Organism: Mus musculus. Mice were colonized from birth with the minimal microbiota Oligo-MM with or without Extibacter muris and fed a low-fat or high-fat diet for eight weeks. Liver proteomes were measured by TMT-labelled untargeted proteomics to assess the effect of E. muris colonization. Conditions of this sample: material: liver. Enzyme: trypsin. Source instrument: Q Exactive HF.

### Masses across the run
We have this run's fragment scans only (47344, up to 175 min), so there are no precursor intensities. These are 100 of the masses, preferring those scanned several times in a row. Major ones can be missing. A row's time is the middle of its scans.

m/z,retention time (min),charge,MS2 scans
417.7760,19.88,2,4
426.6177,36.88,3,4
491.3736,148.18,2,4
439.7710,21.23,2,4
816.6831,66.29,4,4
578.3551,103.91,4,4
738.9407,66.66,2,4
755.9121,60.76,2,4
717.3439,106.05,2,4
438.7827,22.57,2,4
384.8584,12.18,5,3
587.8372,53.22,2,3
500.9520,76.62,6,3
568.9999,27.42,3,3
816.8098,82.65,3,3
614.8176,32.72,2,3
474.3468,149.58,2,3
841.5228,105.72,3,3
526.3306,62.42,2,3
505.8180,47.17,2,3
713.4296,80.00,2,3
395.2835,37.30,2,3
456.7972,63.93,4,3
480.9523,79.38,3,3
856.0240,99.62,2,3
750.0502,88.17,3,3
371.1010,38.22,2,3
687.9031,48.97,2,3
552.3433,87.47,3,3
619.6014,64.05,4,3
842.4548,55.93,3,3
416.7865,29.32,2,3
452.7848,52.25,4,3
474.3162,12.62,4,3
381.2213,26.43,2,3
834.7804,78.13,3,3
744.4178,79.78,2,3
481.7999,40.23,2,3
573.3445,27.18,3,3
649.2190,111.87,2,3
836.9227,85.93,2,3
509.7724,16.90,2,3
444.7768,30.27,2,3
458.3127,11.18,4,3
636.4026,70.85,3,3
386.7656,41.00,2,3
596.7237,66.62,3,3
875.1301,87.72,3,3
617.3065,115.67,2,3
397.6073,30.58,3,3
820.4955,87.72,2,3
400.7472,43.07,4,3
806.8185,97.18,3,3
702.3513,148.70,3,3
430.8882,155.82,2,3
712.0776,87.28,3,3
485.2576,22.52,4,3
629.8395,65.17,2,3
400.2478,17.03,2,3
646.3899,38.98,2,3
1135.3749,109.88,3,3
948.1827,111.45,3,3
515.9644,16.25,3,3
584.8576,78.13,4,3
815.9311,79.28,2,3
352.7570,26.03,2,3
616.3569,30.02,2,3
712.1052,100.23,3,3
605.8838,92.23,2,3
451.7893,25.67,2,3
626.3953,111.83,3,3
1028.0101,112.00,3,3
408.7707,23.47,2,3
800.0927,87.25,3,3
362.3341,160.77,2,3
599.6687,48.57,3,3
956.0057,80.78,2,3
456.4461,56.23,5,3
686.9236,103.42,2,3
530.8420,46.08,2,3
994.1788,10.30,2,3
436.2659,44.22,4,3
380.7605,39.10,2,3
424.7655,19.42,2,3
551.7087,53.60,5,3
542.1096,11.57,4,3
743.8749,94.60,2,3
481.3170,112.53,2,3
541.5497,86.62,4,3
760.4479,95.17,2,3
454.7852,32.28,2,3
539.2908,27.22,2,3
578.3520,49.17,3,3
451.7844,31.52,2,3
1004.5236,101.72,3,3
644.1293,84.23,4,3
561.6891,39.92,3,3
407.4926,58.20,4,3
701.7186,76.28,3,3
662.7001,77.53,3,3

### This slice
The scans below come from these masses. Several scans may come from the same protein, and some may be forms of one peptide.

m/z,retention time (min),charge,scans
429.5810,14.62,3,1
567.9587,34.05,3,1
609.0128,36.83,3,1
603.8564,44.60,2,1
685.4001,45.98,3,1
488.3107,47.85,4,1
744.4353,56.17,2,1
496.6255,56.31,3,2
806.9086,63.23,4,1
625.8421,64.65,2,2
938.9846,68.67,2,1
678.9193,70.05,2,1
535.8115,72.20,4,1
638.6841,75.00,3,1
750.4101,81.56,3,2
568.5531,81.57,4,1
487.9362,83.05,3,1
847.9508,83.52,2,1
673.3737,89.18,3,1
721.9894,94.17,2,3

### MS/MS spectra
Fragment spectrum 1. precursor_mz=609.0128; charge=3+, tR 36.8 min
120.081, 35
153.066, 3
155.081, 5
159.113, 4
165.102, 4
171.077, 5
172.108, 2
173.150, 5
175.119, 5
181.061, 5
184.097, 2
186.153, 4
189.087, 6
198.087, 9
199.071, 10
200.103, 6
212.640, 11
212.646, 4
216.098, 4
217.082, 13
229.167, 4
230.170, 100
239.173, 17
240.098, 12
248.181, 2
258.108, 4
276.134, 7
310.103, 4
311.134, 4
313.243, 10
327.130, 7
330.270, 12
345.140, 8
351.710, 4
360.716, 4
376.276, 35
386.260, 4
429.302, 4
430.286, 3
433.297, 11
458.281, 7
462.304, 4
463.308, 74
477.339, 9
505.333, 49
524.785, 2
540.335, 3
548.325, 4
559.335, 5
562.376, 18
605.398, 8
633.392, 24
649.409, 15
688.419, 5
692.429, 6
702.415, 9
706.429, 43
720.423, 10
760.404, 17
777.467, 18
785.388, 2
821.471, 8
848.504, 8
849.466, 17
Candidates, best first:
1. K[TMT6plex]FQSEQAAGSVSK[TMT6plex] (98%)
From: Mitochondrial fission 1 protein (Fis1, Q9CQ92)
Assigned peaks: 120.081 [immonium F]; 172.108 [QA-28 internal]; 189.087 [SE-28 internal]; 198.087 [QS-18 internal]; 199.071 [SE-18 internal]; 200.103 [QA internal]; 216.098 [QS internal]; 217.082 [SE internal]; 230.170 [cleaved tag]; 240.098 [EQ-18 internal]; 258.108 [EQ internal]; 276.134 [FQ internal]; 327.130 [QSE-18 internal]; 330.270 [a1]; 345.140 [QSE internal]; 351.710 [b4-18^2]; 360.716 [b4^2]; 376.276 [y1]; 463.308 [y2]; 477.339 [a2]; 505.333 [b2]; 524.785 [b7^2]; 562.376 [y3]; 605.398 [a3]; 633.392 [b3]; 649.409 [y4]; 688.419 [y5-18]; 692.429 [a4]; 702.415 [b4-18]; 706.429 [y5]; 720.423 [b4]; 777.467 [y6]; 821.471 [a5]; 848.504 [y7]; 849.466 [b5]

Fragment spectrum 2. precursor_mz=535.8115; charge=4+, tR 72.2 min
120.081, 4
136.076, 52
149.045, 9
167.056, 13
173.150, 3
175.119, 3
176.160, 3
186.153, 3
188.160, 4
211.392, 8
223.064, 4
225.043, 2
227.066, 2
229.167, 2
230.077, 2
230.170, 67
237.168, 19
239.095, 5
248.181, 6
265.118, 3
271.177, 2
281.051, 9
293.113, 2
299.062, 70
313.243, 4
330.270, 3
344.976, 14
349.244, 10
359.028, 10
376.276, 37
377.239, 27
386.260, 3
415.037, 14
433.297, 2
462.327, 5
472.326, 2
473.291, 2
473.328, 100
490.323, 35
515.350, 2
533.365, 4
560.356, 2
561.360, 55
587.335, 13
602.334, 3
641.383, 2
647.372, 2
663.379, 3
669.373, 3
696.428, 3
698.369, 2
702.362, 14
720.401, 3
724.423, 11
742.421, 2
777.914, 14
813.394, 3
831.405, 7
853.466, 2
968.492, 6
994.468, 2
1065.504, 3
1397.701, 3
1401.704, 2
Candidates, best first:
1. [TMT6plex]-FLAYEDK[TMT6plex]NDIPK[TMT6plex] (99%)
From: Lactoylglutathione lyase (Glo1, Q9CPU0)
Assigned peaks: 120.081 [immonium F]; 136.076 [immonium Y]; 230.077 [ND internal]; 230.170 [cleaved tag]; 237.168 [y2^2]; 265.118 [YE-28 internal]; 293.113 [YE internal]; 349.244 [a1]; 376.276 [y1]; 377.239 [b1]; 462.327 [a2]; 473.291 [DK[TMT6plex] internal]; 473.328 [y2]; 490.323 [b2]; 533.365 [a3]; 561.360 [b3]; 587.335 [DK[TMT6plex]N internal]; 602.334 [EDK[TMT6plex] internal]; 663.379 [b7^2]; 696.428 [a4]; 702.362 [DK[TMT6plex]ND internal]; 720.401 [b8^2]; 724.423 [b4]; 777.914 [b9^2]; 853.466 [b5]; 968.492 [b6]

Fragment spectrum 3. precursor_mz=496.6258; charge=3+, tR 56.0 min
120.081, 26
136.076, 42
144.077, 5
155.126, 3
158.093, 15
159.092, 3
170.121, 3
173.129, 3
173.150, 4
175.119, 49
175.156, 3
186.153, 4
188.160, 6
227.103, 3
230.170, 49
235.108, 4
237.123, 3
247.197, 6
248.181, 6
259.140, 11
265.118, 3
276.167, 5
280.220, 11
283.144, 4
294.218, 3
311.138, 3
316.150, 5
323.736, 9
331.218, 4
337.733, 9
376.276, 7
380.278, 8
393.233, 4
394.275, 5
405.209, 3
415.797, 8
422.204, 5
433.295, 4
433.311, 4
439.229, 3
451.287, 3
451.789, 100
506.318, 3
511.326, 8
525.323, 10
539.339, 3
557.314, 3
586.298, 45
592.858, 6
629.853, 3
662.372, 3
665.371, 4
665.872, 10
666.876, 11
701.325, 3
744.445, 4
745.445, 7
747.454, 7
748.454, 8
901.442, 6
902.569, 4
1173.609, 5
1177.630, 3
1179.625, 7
Candidates, best first:
1. [TMT6plex]-K[TMT6plex]SLDFYTR (99%)
From: Lactoylglutathione lyase (Glo1, Q9CPU0)
Assigned peaks: 120.081 [immonium F]; 136.076 [immonium Y]; 158.093 [y1-17]; 175.119 [y1]; 230.170 [cleaved tag]; 237.123 [YT-28 internal]; 259.140 [y2-17]; 265.118 [YT internal]; 276.167 [y2]; 283.144 [FY-28 internal]; 294.218 [b1^2]; 311.138 [FY internal]; 316.150 [SLD internal]; 337.733 [b2^2]; 394.275 [b3^2]; 422.204 [y3-17]; 439.229 [y3]; 451.789 [b4^2]; 525.323 [b5^2]; 586.298 [y4]; 701.325 [y5]; 901.442 [y7]; 902.569 [b4]

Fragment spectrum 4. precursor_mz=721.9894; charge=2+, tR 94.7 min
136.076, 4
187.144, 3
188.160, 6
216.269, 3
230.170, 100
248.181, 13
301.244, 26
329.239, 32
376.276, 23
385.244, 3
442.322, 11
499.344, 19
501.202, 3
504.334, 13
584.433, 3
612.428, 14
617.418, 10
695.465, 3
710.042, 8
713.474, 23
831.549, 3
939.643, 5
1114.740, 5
Candidates, best first:
1. [TMT6plex]-VLGLTLLQK[TMT6plex] (99%)
From: Lactoylglutathione lyase (Glo1, Q9CPU0)
Assigned peaks: 230.170 [cleaved tag]; 301.244 [a1]; 329.239 [b1]; 376.276 [y1]; 385.244 [LGLT internal]; 442.322 [b2]; 499.344 [b3]; 504.334 [y2]; 584.433 [a4]; 612.428 [b4]; 617.418 [y3]; 695.465 [b5-18]; 713.474 [b5]; 831.549 [y5]; 939.643 [b7]; 1114.740 [y8]

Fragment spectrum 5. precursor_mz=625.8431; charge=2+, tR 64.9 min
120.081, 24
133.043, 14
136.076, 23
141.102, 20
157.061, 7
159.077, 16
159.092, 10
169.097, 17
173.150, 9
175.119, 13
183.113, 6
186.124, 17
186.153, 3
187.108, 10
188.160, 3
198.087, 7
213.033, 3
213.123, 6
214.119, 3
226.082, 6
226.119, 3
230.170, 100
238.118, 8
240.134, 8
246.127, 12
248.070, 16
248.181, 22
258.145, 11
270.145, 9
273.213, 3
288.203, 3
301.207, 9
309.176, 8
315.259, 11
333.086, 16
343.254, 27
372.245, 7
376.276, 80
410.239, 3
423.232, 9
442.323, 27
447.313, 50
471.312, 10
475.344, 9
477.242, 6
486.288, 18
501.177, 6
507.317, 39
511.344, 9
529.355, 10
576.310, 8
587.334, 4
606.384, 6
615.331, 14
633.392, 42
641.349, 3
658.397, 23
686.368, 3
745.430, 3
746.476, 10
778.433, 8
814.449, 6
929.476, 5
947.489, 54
Candidates, best first:
1. SAVSC[Carbamidomethyl]LWAK[TMT6plex] (99%)
From: Hemoglobin subunit beta-2 (Hbb-b2, P02089) (or a close relative)
Assigned peaks: 133.043 [immonium C(cam)]; 159.077 [b2]; 159.092 [immonium W]; 230.170 [cleaved tag]; 240.134 [b3-18]; 258.145 [b3]; 376.276 [y1]; 447.313 [y2]; 633.392 [y3]; 746.476 [y4]

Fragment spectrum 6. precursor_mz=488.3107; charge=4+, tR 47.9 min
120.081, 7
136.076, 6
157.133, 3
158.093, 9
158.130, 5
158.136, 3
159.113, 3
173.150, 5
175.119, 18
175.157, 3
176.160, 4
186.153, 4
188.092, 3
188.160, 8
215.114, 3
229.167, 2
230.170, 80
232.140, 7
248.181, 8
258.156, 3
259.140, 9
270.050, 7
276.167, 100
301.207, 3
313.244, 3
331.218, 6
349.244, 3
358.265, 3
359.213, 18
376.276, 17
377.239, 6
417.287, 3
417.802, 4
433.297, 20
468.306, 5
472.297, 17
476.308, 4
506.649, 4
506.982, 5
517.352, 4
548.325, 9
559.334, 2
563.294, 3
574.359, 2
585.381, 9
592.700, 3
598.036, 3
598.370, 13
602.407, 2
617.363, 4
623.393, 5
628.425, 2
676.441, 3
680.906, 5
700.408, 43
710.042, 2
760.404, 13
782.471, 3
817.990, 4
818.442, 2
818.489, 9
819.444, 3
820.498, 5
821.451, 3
Candidates, best first:
1. [TMT6plex]-FVK[TMT6plex]K[TMT6plex]PDDGK[TMT6plex] (99%)
From: Lactoylglutathione lyase (Glo1, Q9CPU0)
Assigned peaks: 120.081 [immonium F]; 230.170 [cleaved tag]; 349.244 [a1]; 358.265 [y1-18]; 376.276 [y1]; 377.239 [b1]; 417.287 [b3^2]; 433.297 [y2]; 468.306 [b6^3]; 476.308 [b2]; 506.649 [b7^3]; 506.982 [b7^3 isotope]; 548.325 [y3]; 559.334 [y6^2]; 760.404 [y5]

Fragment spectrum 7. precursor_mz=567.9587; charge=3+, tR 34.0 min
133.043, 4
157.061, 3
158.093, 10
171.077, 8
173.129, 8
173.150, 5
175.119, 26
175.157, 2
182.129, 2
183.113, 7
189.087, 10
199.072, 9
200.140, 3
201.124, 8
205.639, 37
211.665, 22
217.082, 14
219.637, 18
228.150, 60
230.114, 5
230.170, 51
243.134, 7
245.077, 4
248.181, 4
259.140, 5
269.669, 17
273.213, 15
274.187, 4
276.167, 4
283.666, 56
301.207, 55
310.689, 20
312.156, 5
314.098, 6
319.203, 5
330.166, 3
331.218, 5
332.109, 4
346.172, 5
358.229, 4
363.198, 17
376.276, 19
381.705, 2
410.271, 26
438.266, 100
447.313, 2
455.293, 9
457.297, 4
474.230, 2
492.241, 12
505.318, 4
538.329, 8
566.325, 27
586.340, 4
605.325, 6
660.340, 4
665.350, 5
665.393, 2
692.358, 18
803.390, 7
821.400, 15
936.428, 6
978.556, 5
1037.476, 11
Candidates, best first:
1. [TMT6plex]-AHQVTDESLESTR (99%)
From: Synaptosomal-associated protein 23 (Snap23, O09044)
Assigned peaks: 158.093 [y1-17]; 171.077 [ST-18 internal]; 173.129 [VT-28 internal]; 175.119 [y1]; 183.113 [VT-18 internal]; 189.087 [ST internal]; 199.072 [TD-18 internal]; 201.124 [VT internal]; 217.082 [TD internal]; 219.637 [b2^2]; 230.170 [cleaved tag]; 243.134 [LE internal]; 245.077 [DE internal]; 259.140 [y2-17]; 273.213 [a1]; 276.167 [y2]; 283.666 [b3^2]; 301.207 [b1]; 312.156 [ESL-18 internal]; 314.098 [DES-18 internal]; 330.166 [ESL internal]; 332.109 [DES internal]; 346.172 [y3-17]; 363.198 [y3]; 410.271 [a2]; 438.266 [b2]; 474.230 [y4-18]; 492.241 [y4]; 538.329 [a3]; 566.325 [b3]; 605.325 [y5]; 665.393 [b4]; 692.358 [y6]; 803.390 [y7-18]; 821.400 [y7]; 936.428 [y8]; 1037.476 [y9]

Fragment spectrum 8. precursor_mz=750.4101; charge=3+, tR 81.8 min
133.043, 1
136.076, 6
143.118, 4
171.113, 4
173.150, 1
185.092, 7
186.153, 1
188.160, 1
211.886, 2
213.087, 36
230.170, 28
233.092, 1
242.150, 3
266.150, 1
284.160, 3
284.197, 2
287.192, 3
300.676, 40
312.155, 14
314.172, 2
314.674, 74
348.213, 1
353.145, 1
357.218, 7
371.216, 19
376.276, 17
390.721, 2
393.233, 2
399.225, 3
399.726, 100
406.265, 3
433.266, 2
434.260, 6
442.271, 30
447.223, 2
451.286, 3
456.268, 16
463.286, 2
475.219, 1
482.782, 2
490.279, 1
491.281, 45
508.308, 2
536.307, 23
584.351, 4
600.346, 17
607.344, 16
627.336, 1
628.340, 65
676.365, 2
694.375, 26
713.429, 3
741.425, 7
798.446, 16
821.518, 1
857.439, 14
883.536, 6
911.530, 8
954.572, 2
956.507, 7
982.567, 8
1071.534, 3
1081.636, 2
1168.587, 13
Candidates, best first:
1. [TMT6plex]-GFGHIGIAVPDVYSAC[Carbamidomethyl]K[TMT6plex] (99%)
From: Lactoylglutathione lyase (Glo1, Q9CPU0)
Assigned peaks: 133.043 [immonium C(cam)]; 136.076 [immonium Y]; 143.118 [IG-28 internal]; 171.113 [IG internal]; 185.092 [PD-28 internal]; 213.087 [PD internal]; 230.170 [cleaved tag]; 242.150 [GIA internal]; 284.197 [IGI internal]; 287.192 [b1]; 312.155 [VPD internal]; 314.674 [b4^2]; 371.216 [b5^2]; 376.276 [y1]; 390.721 [b6-18^2]; 399.726 [b6^2]; 406.265 [a2]; 434.260 [b2]; 456.268 [b7^2]; 463.286 [a3]; 475.219 [PDVY internal]; 482.782 [b8-18^2]; 491.281 [b3]; 536.307 [y2]; 600.346 [a4]; 607.344 [y3]; 628.340 [b4]; 676.365 [y4-18]; 694.375 [y4]; 713.429 [a5]; 741.425 [b5]; 798.446 [b6]; 857.439 [y5]; 883.536 [a7]; 911.530 [b7]; 954.572 [a8]; 956.507 [y6]; 982.567 [b8]; 1071.534 [y7]; 1081.636 [b9]; 1168.587 [y8]

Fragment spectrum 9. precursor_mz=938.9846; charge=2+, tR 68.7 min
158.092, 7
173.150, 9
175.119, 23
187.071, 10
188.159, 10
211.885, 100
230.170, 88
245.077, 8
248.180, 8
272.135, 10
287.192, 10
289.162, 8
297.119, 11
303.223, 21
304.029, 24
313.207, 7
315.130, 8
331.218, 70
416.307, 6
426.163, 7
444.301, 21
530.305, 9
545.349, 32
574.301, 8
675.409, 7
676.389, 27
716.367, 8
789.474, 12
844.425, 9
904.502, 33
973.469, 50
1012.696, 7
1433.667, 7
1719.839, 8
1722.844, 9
Candidates, best first:
1. [TMT6plex]-TITMLDEQGEQLNR (99%)
From: Synaptosomal-associated protein 23 (Snap23, O09044)
Assigned peaks: 158.092 [y1-17]; 175.119 [y1]; 187.071 [GE internal]; 230.170 [cleaved tag]; 245.077 [DE internal]; 272.135 [y2-17]; 289.162 [y2]; 297.119 [EQG-18 internal]; 303.223 [a1]; 315.130 [EQG internal]; 331.218 [b1]; 416.307 [a2]; 444.301 [b2]; 530.305 [y4]; 545.349 [b3]; 676.389 [b4]; 716.367 [y6]; 789.474 [b5]; 844.425 [y7]; 904.502 [b6]; 973.469 [y8]; 1433.667 [y12]

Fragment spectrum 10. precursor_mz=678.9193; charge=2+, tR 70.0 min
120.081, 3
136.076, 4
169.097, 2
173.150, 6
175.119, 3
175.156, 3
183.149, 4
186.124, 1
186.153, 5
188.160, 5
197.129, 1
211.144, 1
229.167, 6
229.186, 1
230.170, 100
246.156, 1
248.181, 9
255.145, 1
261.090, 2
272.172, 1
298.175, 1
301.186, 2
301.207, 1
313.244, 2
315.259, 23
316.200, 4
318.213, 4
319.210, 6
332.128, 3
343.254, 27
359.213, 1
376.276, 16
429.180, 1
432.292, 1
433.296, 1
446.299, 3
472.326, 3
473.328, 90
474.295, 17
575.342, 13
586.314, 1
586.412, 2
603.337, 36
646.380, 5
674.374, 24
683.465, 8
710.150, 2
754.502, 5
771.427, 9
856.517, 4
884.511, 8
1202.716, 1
Candidates, best first:
1. [TMT6plex]-IMEAPIPK[TMT6plex] (99%)
From: High mobility group nucleosome-binding domain-containing protein 5 (Hmgn5, Q9JL35)
Assigned peaks: 169.097 [AP internal]; 183.149 [PI-28 internal]; 211.144 [PI internal]; 230.170 [cleaved tag]; 261.090 [ME internal]; 315.259 [a1]; 332.128 [MEA internal]; 343.254 [b1]; 376.276 [y1]; 429.180 [MEAP internal]; 446.299 [a2]; 473.328 [y2]; 474.295 [b2]; 575.342 [a3]; 586.412 [y3]; 603.337 [b3]; 646.380 [a4]; 674.374 [b4]; 683.465 [y4]; 754.502 [y5]; 771.427 [b5]; 856.517 [a6]; 884.511 [b6]

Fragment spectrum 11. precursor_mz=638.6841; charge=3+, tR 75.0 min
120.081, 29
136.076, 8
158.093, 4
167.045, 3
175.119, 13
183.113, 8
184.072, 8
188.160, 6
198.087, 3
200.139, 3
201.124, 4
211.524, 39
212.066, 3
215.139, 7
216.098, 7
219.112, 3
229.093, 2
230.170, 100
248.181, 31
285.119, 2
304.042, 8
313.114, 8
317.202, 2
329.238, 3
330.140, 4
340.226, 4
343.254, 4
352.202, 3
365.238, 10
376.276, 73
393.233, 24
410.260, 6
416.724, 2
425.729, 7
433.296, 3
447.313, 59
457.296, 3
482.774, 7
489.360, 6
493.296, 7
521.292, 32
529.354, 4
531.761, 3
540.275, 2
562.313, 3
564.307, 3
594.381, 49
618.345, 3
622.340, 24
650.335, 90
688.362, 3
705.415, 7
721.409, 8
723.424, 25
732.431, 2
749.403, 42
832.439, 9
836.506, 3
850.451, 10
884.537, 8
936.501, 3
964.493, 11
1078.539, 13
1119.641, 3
Candidates, best first:
1. [TMT6plex]-YQEVTNNLEFAK[TMT6plex] (99%)
From: Caprin-1 (Caprin1, Q60865)
Assigned peaks: 120.081 [immonium F]; 136.076 [immonium Y]; 183.113 [VT-18 internal]; 198.087 [TN-18 internal]; 201.124 [VT internal]; 216.098 [TN internal]; 219.112 [FA internal]; 229.093 [NN internal]; 230.170 [cleaved tag]; 330.140 [TNN internal]; 365.238 [a1]; 376.276 [y1]; 393.233 [b1]; 447.313 [y2]; 493.296 [a2]; 521.292 [b2]; 594.381 [y3]; 622.340 [a3]; 650.335 [b3]; 705.415 [y4-18]; 721.409 [a4]; 723.424 [y4]; 749.403 [b4]; 832.439 [b5-18]; 836.506 [y5]; 850.451 [b5]; 936.501 [a6]; 964.493 [b6]; 1078.539 [b7]

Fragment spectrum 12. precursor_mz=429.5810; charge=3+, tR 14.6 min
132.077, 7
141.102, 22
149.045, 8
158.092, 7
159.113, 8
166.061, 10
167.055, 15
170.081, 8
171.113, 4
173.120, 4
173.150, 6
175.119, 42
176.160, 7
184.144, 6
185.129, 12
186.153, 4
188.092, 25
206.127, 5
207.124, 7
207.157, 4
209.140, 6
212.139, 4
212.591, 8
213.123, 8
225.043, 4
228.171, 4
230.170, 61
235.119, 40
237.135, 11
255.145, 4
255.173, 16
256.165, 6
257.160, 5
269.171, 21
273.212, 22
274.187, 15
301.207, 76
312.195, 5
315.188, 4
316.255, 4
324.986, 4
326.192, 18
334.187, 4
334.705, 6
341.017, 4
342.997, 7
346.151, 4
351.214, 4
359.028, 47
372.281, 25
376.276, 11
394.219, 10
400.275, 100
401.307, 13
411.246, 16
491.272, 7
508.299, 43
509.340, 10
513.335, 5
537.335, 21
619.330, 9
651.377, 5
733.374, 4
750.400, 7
Candidates, best first:
1. [TMT6plex]-AVHNQPHVR (99%)
From: Sulfite oxidase, mitochondrial (Suox, Q8R086)
Assigned peaks: 158.092 [y1-17]; 175.119 [y1]; 206.127 [y3^2]; 207.124 [PH-28 internal]; 209.140 [VH-28 internal]; 230.170 [cleaved tag]; 235.119 [PH internal]; 237.135 [VH internal]; 257.160 [y2-17]; 269.171 [b3^2]; 273.212 [a1]; 274.187 [y2]; 301.207 [b1]; 326.192 [b4^2]; 334.187 [PHV internal]; 372.281 [a2]; 394.219 [y3-17]; 400.275 [b2]; 411.246 [y3]; 491.272 [y4-17]; 508.299 [y4]; 509.340 [a3]; 537.335 [b3]; 619.330 [y5-17]; 651.377 [b4]; 733.374 [y6-17]; 750.400 [y6]

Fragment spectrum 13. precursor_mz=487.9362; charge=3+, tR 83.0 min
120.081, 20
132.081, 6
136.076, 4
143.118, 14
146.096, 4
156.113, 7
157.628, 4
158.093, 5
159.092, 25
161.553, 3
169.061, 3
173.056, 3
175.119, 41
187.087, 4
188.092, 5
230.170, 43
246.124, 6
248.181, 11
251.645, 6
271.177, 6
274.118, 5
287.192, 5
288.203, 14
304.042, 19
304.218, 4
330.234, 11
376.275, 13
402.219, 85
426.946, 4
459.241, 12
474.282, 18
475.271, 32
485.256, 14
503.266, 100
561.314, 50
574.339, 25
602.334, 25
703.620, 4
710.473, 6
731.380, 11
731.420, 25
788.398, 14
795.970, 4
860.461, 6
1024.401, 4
Candidates, best first:
1. [TMT6plex]-GDTVEGLSWLR (99%)
From: Putative hydroxypyruvate isomerase (Hyi, Q8R1F5)
Assigned peaks: 158.093 [y1-17]; 159.092 [immonium W]; 175.119 [y1]; 230.170 [cleaved tag]; 246.124 [SW-28 internal]; 271.177 [y2-17]; 274.118 [SW internal]; 287.192 [b1]; 288.203 [y2]; 402.219 [b2]; 474.282 [y3]; 475.271 [a3]; 485.256 [b3-18]; 503.266 [b3]; 561.314 [y4]; 574.339 [a4]; 602.334 [b4]; 731.380 [b5]; 731.420 [y6]; 788.398 [b6]; 860.461 [y7]

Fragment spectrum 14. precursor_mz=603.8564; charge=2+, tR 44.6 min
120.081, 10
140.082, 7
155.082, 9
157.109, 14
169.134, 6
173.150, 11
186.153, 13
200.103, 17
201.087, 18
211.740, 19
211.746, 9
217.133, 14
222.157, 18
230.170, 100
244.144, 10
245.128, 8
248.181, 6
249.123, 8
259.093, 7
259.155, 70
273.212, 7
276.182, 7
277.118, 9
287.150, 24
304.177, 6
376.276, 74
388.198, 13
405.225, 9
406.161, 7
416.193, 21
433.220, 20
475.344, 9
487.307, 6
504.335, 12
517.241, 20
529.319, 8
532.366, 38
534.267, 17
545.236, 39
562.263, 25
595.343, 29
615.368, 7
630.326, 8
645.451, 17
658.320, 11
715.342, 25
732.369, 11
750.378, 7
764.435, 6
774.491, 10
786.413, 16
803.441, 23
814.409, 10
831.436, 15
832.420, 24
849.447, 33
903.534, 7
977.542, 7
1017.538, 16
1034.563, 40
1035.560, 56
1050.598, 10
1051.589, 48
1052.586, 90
Candidates, best first:
1. RFEELGVK[TMT6plex] (99%)
From: Lactoylglutathione lyase (Glo1, Q9CPU0)
Assigned peaks: 120.081 [immonium F]; 230.170 [cleaved tag]; 276.182 [a2]; 287.150 [b2-17]; 304.177 [b2]; 376.276 [y1]; 405.225 [a3]; 406.161 [FEE internal]; 416.193 [b3-17]; 433.220 [b3]; 475.344 [y2]; 532.366 [y3]; 534.267 [a4]; 545.236 [b4-17]; 562.263 [b4]; 595.343 [p-17^2]; 645.451 [y4]; 658.320 [b5-17]; 715.342 [b6-17]; 732.369 [b6]; 774.491 [y5]; 803.441 [a7]; 814.409 [b7-17]; 831.436 [b7]; 903.534 [y6]; 1050.598 [y7]

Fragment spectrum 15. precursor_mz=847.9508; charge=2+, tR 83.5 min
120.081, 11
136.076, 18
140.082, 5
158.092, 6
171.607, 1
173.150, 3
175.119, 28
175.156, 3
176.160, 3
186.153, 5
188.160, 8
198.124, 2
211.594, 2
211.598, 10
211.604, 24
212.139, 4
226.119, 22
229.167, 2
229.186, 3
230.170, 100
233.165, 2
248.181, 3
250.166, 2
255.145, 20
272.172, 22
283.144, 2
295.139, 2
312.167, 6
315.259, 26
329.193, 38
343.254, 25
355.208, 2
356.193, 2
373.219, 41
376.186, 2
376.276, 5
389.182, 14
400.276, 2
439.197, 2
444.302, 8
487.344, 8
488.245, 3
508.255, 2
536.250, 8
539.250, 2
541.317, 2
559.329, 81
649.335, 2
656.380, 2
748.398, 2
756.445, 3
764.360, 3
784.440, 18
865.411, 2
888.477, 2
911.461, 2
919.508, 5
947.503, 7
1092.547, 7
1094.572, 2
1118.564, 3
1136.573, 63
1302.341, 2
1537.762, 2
Candidates, best first:
1. [TMT6plex]-ITDPQYFLDTPR (99%)
From: Putative hydroxypyruvate isomerase (Hyi, Q8R1F5)
Assigned peaks: 120.081 [immonium F]; 136.076 [immonium Y]; 158.092 [y1-17]; 175.119 [y1]; 198.124 [PQ-28 internal]; 226.119 [PQ internal]; 230.170 [cleaved tag]; 255.145 [y2-17]; 272.172 [y2]; 315.259 [a1]; 343.254 [b1]; 355.208 [y3-18]; 356.193 [y3-17]; 373.219 [y3]; 376.186 [FLD internal]; 389.182 [PQY internal]; 439.197 [QYF internal]; 444.302 [b2]; 488.245 [y4]; 536.250 [PQYF internal]; 539.250 [YFLD internal]; 541.317 [b3-18]; 559.329 [b3]; 649.335 [PQYFL internal]; 656.380 [b4]; 748.398 [y6]; 756.445 [a5]; 764.360 [PQYFLD internal]; 784.440 [b5]; 911.461 [y7]; 919.508 [a6]; 947.503 [b6]; 1094.572 [b7]; 1118.564 [y9-18]; 1136.573 [y9]

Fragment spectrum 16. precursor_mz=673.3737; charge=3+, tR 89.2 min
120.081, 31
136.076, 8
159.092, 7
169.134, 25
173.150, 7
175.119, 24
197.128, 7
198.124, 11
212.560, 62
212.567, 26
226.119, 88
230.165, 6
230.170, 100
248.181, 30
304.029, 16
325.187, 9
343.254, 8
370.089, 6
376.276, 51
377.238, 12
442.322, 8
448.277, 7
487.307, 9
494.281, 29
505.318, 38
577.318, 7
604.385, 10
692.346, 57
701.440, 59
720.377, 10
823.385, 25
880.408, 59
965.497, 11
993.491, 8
Candidates, best first:
1. [TMT6plex]-FAEDMGIPQVPVEK[TMT6plex] (99%)
From: Isoaspartyl peptidase/L-asparaginase (Asrgl1, Q8C0M9)
Assigned peaks: 120.081 [immonium F]; 169.134 [VP-28 internal]; 197.128 [VP internal]; 198.124 [PQ-28 internal]; 226.119 [PQ internal]; 230.170 [cleaved tag]; 325.187 [PQV internal]; 376.276 [y1]; 377.238 [b1]; 448.277 [b2]; 487.307 [y2-18]; 505.318 [y2]; 577.318 [b3]; 604.385 [y3]; 692.346 [b4]; 701.440 [y4]; 823.385 [b5]; 880.408 [b6]; 965.497 [a7]; 993.491 [b7]

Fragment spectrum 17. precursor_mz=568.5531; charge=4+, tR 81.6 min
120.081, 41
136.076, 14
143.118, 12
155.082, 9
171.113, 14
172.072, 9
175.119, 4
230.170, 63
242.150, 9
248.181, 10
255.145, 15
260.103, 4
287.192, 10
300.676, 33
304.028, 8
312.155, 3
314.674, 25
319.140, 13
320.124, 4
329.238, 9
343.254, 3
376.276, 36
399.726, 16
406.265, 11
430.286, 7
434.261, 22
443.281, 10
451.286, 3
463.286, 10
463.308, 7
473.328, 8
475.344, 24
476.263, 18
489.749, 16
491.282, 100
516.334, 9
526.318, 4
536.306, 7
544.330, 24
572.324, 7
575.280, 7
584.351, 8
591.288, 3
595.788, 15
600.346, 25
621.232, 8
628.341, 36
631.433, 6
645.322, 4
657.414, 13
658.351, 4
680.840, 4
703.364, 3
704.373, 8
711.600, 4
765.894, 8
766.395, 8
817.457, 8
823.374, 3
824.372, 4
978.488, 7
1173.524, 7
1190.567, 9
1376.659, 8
Relative to scan 8, this peptide measures about 21.97 Da heavier. Recurring here: that scan's b1, b2, b3, b4, b4^2, b6^2, y1 and y2. Shifted by that mass: that scan's y8 to 1190.567.
Candidates, best first:
1. [TMT6plex]-GFGHIGIAVPDVYSAC[Carbamidomethyl]K[TMT6plex] with a sodium ion in place of a proton (+21.982 Da); the site is not settled (90%)
From: Lactoylglutathione lyase (Glo1, Q9CPU0)
Assigned peaks: 120.081 [immonium F]; 136.076 [immonium Y]; 143.118 [IG-28 internal]; 171.113 [IG internal]; 230.170 [cleaved tag]; 242.150 [GIA internal]; 287.192 [b1]; 314.674 [b4^2]; 376.276 [y1]; 399.726 [b6^2]; 406.265 [a2]; 434.261 [b2]; 463.286 [a3]; 491.282 [b3]; 536.306 [y2]; 595.788 [y8^2]; 600.346 [a4]; 628.341 [b4]; 645.322 [y9^2]; 658.351 [b11^2]; 680.840 [y10^2]; 765.894 [y12^2]; 766.395 [y12^2 isotope]; 1190.567 [y8]

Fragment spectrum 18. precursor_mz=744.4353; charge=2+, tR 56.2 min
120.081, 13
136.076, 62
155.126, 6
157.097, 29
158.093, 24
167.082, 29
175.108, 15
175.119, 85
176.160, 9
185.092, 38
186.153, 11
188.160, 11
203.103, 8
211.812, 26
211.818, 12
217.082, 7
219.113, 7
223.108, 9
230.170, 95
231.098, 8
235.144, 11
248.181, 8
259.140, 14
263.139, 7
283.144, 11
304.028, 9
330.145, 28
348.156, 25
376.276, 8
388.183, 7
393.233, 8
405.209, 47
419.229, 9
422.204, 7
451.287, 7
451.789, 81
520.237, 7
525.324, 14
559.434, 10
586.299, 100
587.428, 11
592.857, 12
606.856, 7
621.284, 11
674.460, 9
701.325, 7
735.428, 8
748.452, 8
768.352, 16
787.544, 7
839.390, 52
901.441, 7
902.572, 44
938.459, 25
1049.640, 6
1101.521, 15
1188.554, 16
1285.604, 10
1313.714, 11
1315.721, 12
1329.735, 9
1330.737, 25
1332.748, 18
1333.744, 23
Same neutral mass as scan 3, at another charge and at about the same time. Shared peaks include scan 3's b4, b4^2, b5^2, y1, y4, y5 and y7.
Candidates, best first:
1. [TMT6plex]-K[TMT6plex]SLDFYTR (99%)
From: Lactoylglutathione lyase (Glo1, Q9CPU0)
Assigned peaks: 120.081 [immonium F]; 136.076 [immonium Y]; 158.093 [y1-17]; 175.119 [y1]; 230.170 [cleaved tag]; 259.140 [y2-17]; 422.204 [y3-17]; 451.789 [b4^2]; 525.324 [b5^2]; 559.434 [a1]; 586.299 [y4]; 587.428 [b1]; 606.856 [b6^2]; 674.460 [b2]; 701.325 [y5]; 735.428 [p-18^2]; 787.544 [b3]; 901.441 [y7]; 902.572 [b4]; 1049.640 [b5]

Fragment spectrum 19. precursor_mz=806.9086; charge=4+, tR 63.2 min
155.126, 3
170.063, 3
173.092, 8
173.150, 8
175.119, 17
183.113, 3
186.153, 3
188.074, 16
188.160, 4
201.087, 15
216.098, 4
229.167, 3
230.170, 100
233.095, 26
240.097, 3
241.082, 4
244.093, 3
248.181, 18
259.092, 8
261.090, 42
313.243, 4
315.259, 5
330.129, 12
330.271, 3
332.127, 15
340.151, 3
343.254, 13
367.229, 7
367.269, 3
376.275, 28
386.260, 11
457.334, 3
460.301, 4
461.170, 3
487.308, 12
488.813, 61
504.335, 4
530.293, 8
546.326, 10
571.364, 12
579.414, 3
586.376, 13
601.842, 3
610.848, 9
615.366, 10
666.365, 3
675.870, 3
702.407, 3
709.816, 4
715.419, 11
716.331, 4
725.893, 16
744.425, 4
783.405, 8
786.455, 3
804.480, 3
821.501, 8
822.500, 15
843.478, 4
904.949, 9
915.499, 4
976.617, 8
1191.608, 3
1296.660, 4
Candidates, best first:
1. MEAEEVK[TMT6plex]EQINEDTEEDGGEK[TMT6plex]K[TMT6plex] (99%)
From: High mobility group nucleosome-binding domain-containing protein 5 (Hmgn5, Q9JL35)
Assigned peaks: 230.170 [cleaved tag]; 233.095 [a2]; 244.093 [GGE internal]; 261.090 [b2]; 330.129 [EAE internal]; 332.127 [b3]; 367.269 [y2^2]; 376.275 [y1]; 460.301 [y4^2]; 461.170 [b4]; 488.813 [y5^2]; 546.326 [y6^2]; 586.376 [EVK[TMT6plex] internal]; 601.842 [y7-18^2]; 610.848 [y7^2]; 615.366 [K[TMT6plex]EQ internal]; 666.365 [y8-18^2]; 715.419 [EEVK[TMT6plex] internal]; 725.893 [y9^2]; 783.405 [y10^2]; 904.949 [y12^2]; 976.617 [y5]

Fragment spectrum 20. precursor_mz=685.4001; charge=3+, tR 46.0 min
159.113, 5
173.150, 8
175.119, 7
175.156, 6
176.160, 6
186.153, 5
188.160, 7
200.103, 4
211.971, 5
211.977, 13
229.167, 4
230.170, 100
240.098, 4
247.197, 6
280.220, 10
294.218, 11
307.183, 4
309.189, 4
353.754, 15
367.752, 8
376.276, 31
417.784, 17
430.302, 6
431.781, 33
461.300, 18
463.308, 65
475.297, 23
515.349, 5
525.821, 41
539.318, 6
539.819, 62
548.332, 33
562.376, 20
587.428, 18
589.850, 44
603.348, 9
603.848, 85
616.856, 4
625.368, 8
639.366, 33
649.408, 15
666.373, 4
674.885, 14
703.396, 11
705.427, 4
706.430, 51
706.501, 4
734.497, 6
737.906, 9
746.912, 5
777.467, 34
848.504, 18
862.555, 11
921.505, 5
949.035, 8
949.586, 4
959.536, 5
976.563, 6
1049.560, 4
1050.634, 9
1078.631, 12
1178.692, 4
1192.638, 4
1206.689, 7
Relative to scan 1, the neutral mass is about 229.16 Da heavier. Recurring here: that scan's y1, y2, y3, y4, y5, y6 and y7. Moved by the same mass, divided by the ion's charge: scan 1's b2 to 734.497, b3 to 862.555, b4 to 949.586, b4^2 to 475.297, b5 to 1078.631.
Candidates, best first:
1. [TMT6plex]-K[TMT6plex]FQSEQAAGSVSK[TMT6plex] (99%)
From: Mitochondrial fission 1 protein (Fis1, Q9CQ92)
Assigned peaks: 200.103 [QA internal]; 230.170 [cleaved tag]; 294.218 [b1^2]; 367.752 [b2^2]; 376.276 [y1]; 431.781 [b3^2]; 463.308 [y2]; 475.297 [b4^2]; 539.819 [b5^2]; 562.376 [y3]; 587.428 [b1]; 603.848 [b6^2]; 639.366 [b7^2]; 649.408 [y4]; 666.373 [b8-17^2]; 674.885 [b8^2]; 703.396 [b9^2]; 706.430 [y5]; 706.501 [a2]; 734.497 [b2]; 737.906 [b10-18^2]; 746.912 [b10^2]; 777.467 [y6]; 848.504 [y7]; 862.555 [b3]; 949.586 [b4]; 959.536 [y8-17]; 976.563 [y8]; 1050.634 [a5]; 1078.631 [b5]; 1178.692 [a6]; 1192.638 [y10]; 1206.689 [b6]

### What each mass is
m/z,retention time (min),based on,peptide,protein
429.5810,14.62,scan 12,[TMT6plex]-AVHNQPHVR,Suox
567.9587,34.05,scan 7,[TMT6plex]-AHQVTDESLESTR,Snap23
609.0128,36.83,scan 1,K[TMT6plex]FQSEQAAGSVSK[TMT6plex],Fis1
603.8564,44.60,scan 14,RFEELGVK[TMT6plex],Glo1
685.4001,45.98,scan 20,[TMT6plex]-K[TMT6plex]FQSEQAAGSVSK[TMT6plex],Fis1
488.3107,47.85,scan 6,[TMT6plex]-FVK[TMT6plex]K[TMT6plex]PDDGK[TMT6plex],Glo1
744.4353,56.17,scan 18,[TMT6plex]-K[TMT6plex]SLDFYTR,Glo1
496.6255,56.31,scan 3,[TMT6plex]-K[TMT6plex]SLDFYTR,Glo1
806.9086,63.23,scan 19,MEAEEVK[TMT6plex]EQINEDTEEDGGEK[TMT6plex]K[TMT6plex],Hmgn5
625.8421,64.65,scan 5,SAVSC[Carbamidomethyl]LWAK[TMT6plex],Hbb-b2 (or a close relative)
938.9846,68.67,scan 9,[TMT6plex]-TITMLDEQGEQLNR,Snap23
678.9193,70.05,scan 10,[TMT6plex]-IMEAPIPK[TMT6plex],Hmgn5
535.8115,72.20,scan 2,[TMT6plex]-FLAYEDK[TMT6plex]NDIPK[TMT6plex],Glo1
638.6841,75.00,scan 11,[TMT6plex]-YQEVTNNLEFAK[TMT6plex],Caprin1
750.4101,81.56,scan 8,[TMT6plex]-GFGHIGIAVPDVYSAC[Carbamidomethyl]K[TMT6plex],Glo1
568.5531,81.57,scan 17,[TMT6plex]-GFGHIGIAVPDVYSAC[Carbamidomethyl]K[TMT6plex] with a sodium ion in place of a proton (+21.982 Da) (unlocalised),Glo1
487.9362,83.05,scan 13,[TMT6plex]-GDTVEGLSWLR,Hyi
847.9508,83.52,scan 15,[TMT6plex]-ITDPQYFLDTPR,Hyi
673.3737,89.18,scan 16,[TMT6plex]-FAEDMGIPQVPVEK[TMT6plex],Asrgl1
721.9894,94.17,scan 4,[TMT6plex]-VLGLTLLQK[TMT6plex],Glo1

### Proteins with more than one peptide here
- Scans 2, 3, 4, 6, 8, 14, 17 and 18: 6 peptides of Lactoylglutathione lyase (Glo1, Q9CPU0). These scans cover residues 44-60, 72-83 and 124-157 of its 184 residues.
- Scans 7 and 9: 2 peptides of Synaptosomal-associated protein 23 (Snap23, O09044). These scans cover residues 13-25 and 41-54 of its 210 residues.
- Scans 10 and 19: 2 peptides of High mobility group nucleosome-binding domain-containing protein 5 (Hmgn5, Q9JL35). These scans cover residues 84-113 of its 406 residues.
- Scans 13 and 15: 2 peptides of Putative hydroxypyruvate isomerase (Hyi, Q8R1F5). These scans cover residues 156-167 and 254-264 of its 277 residues.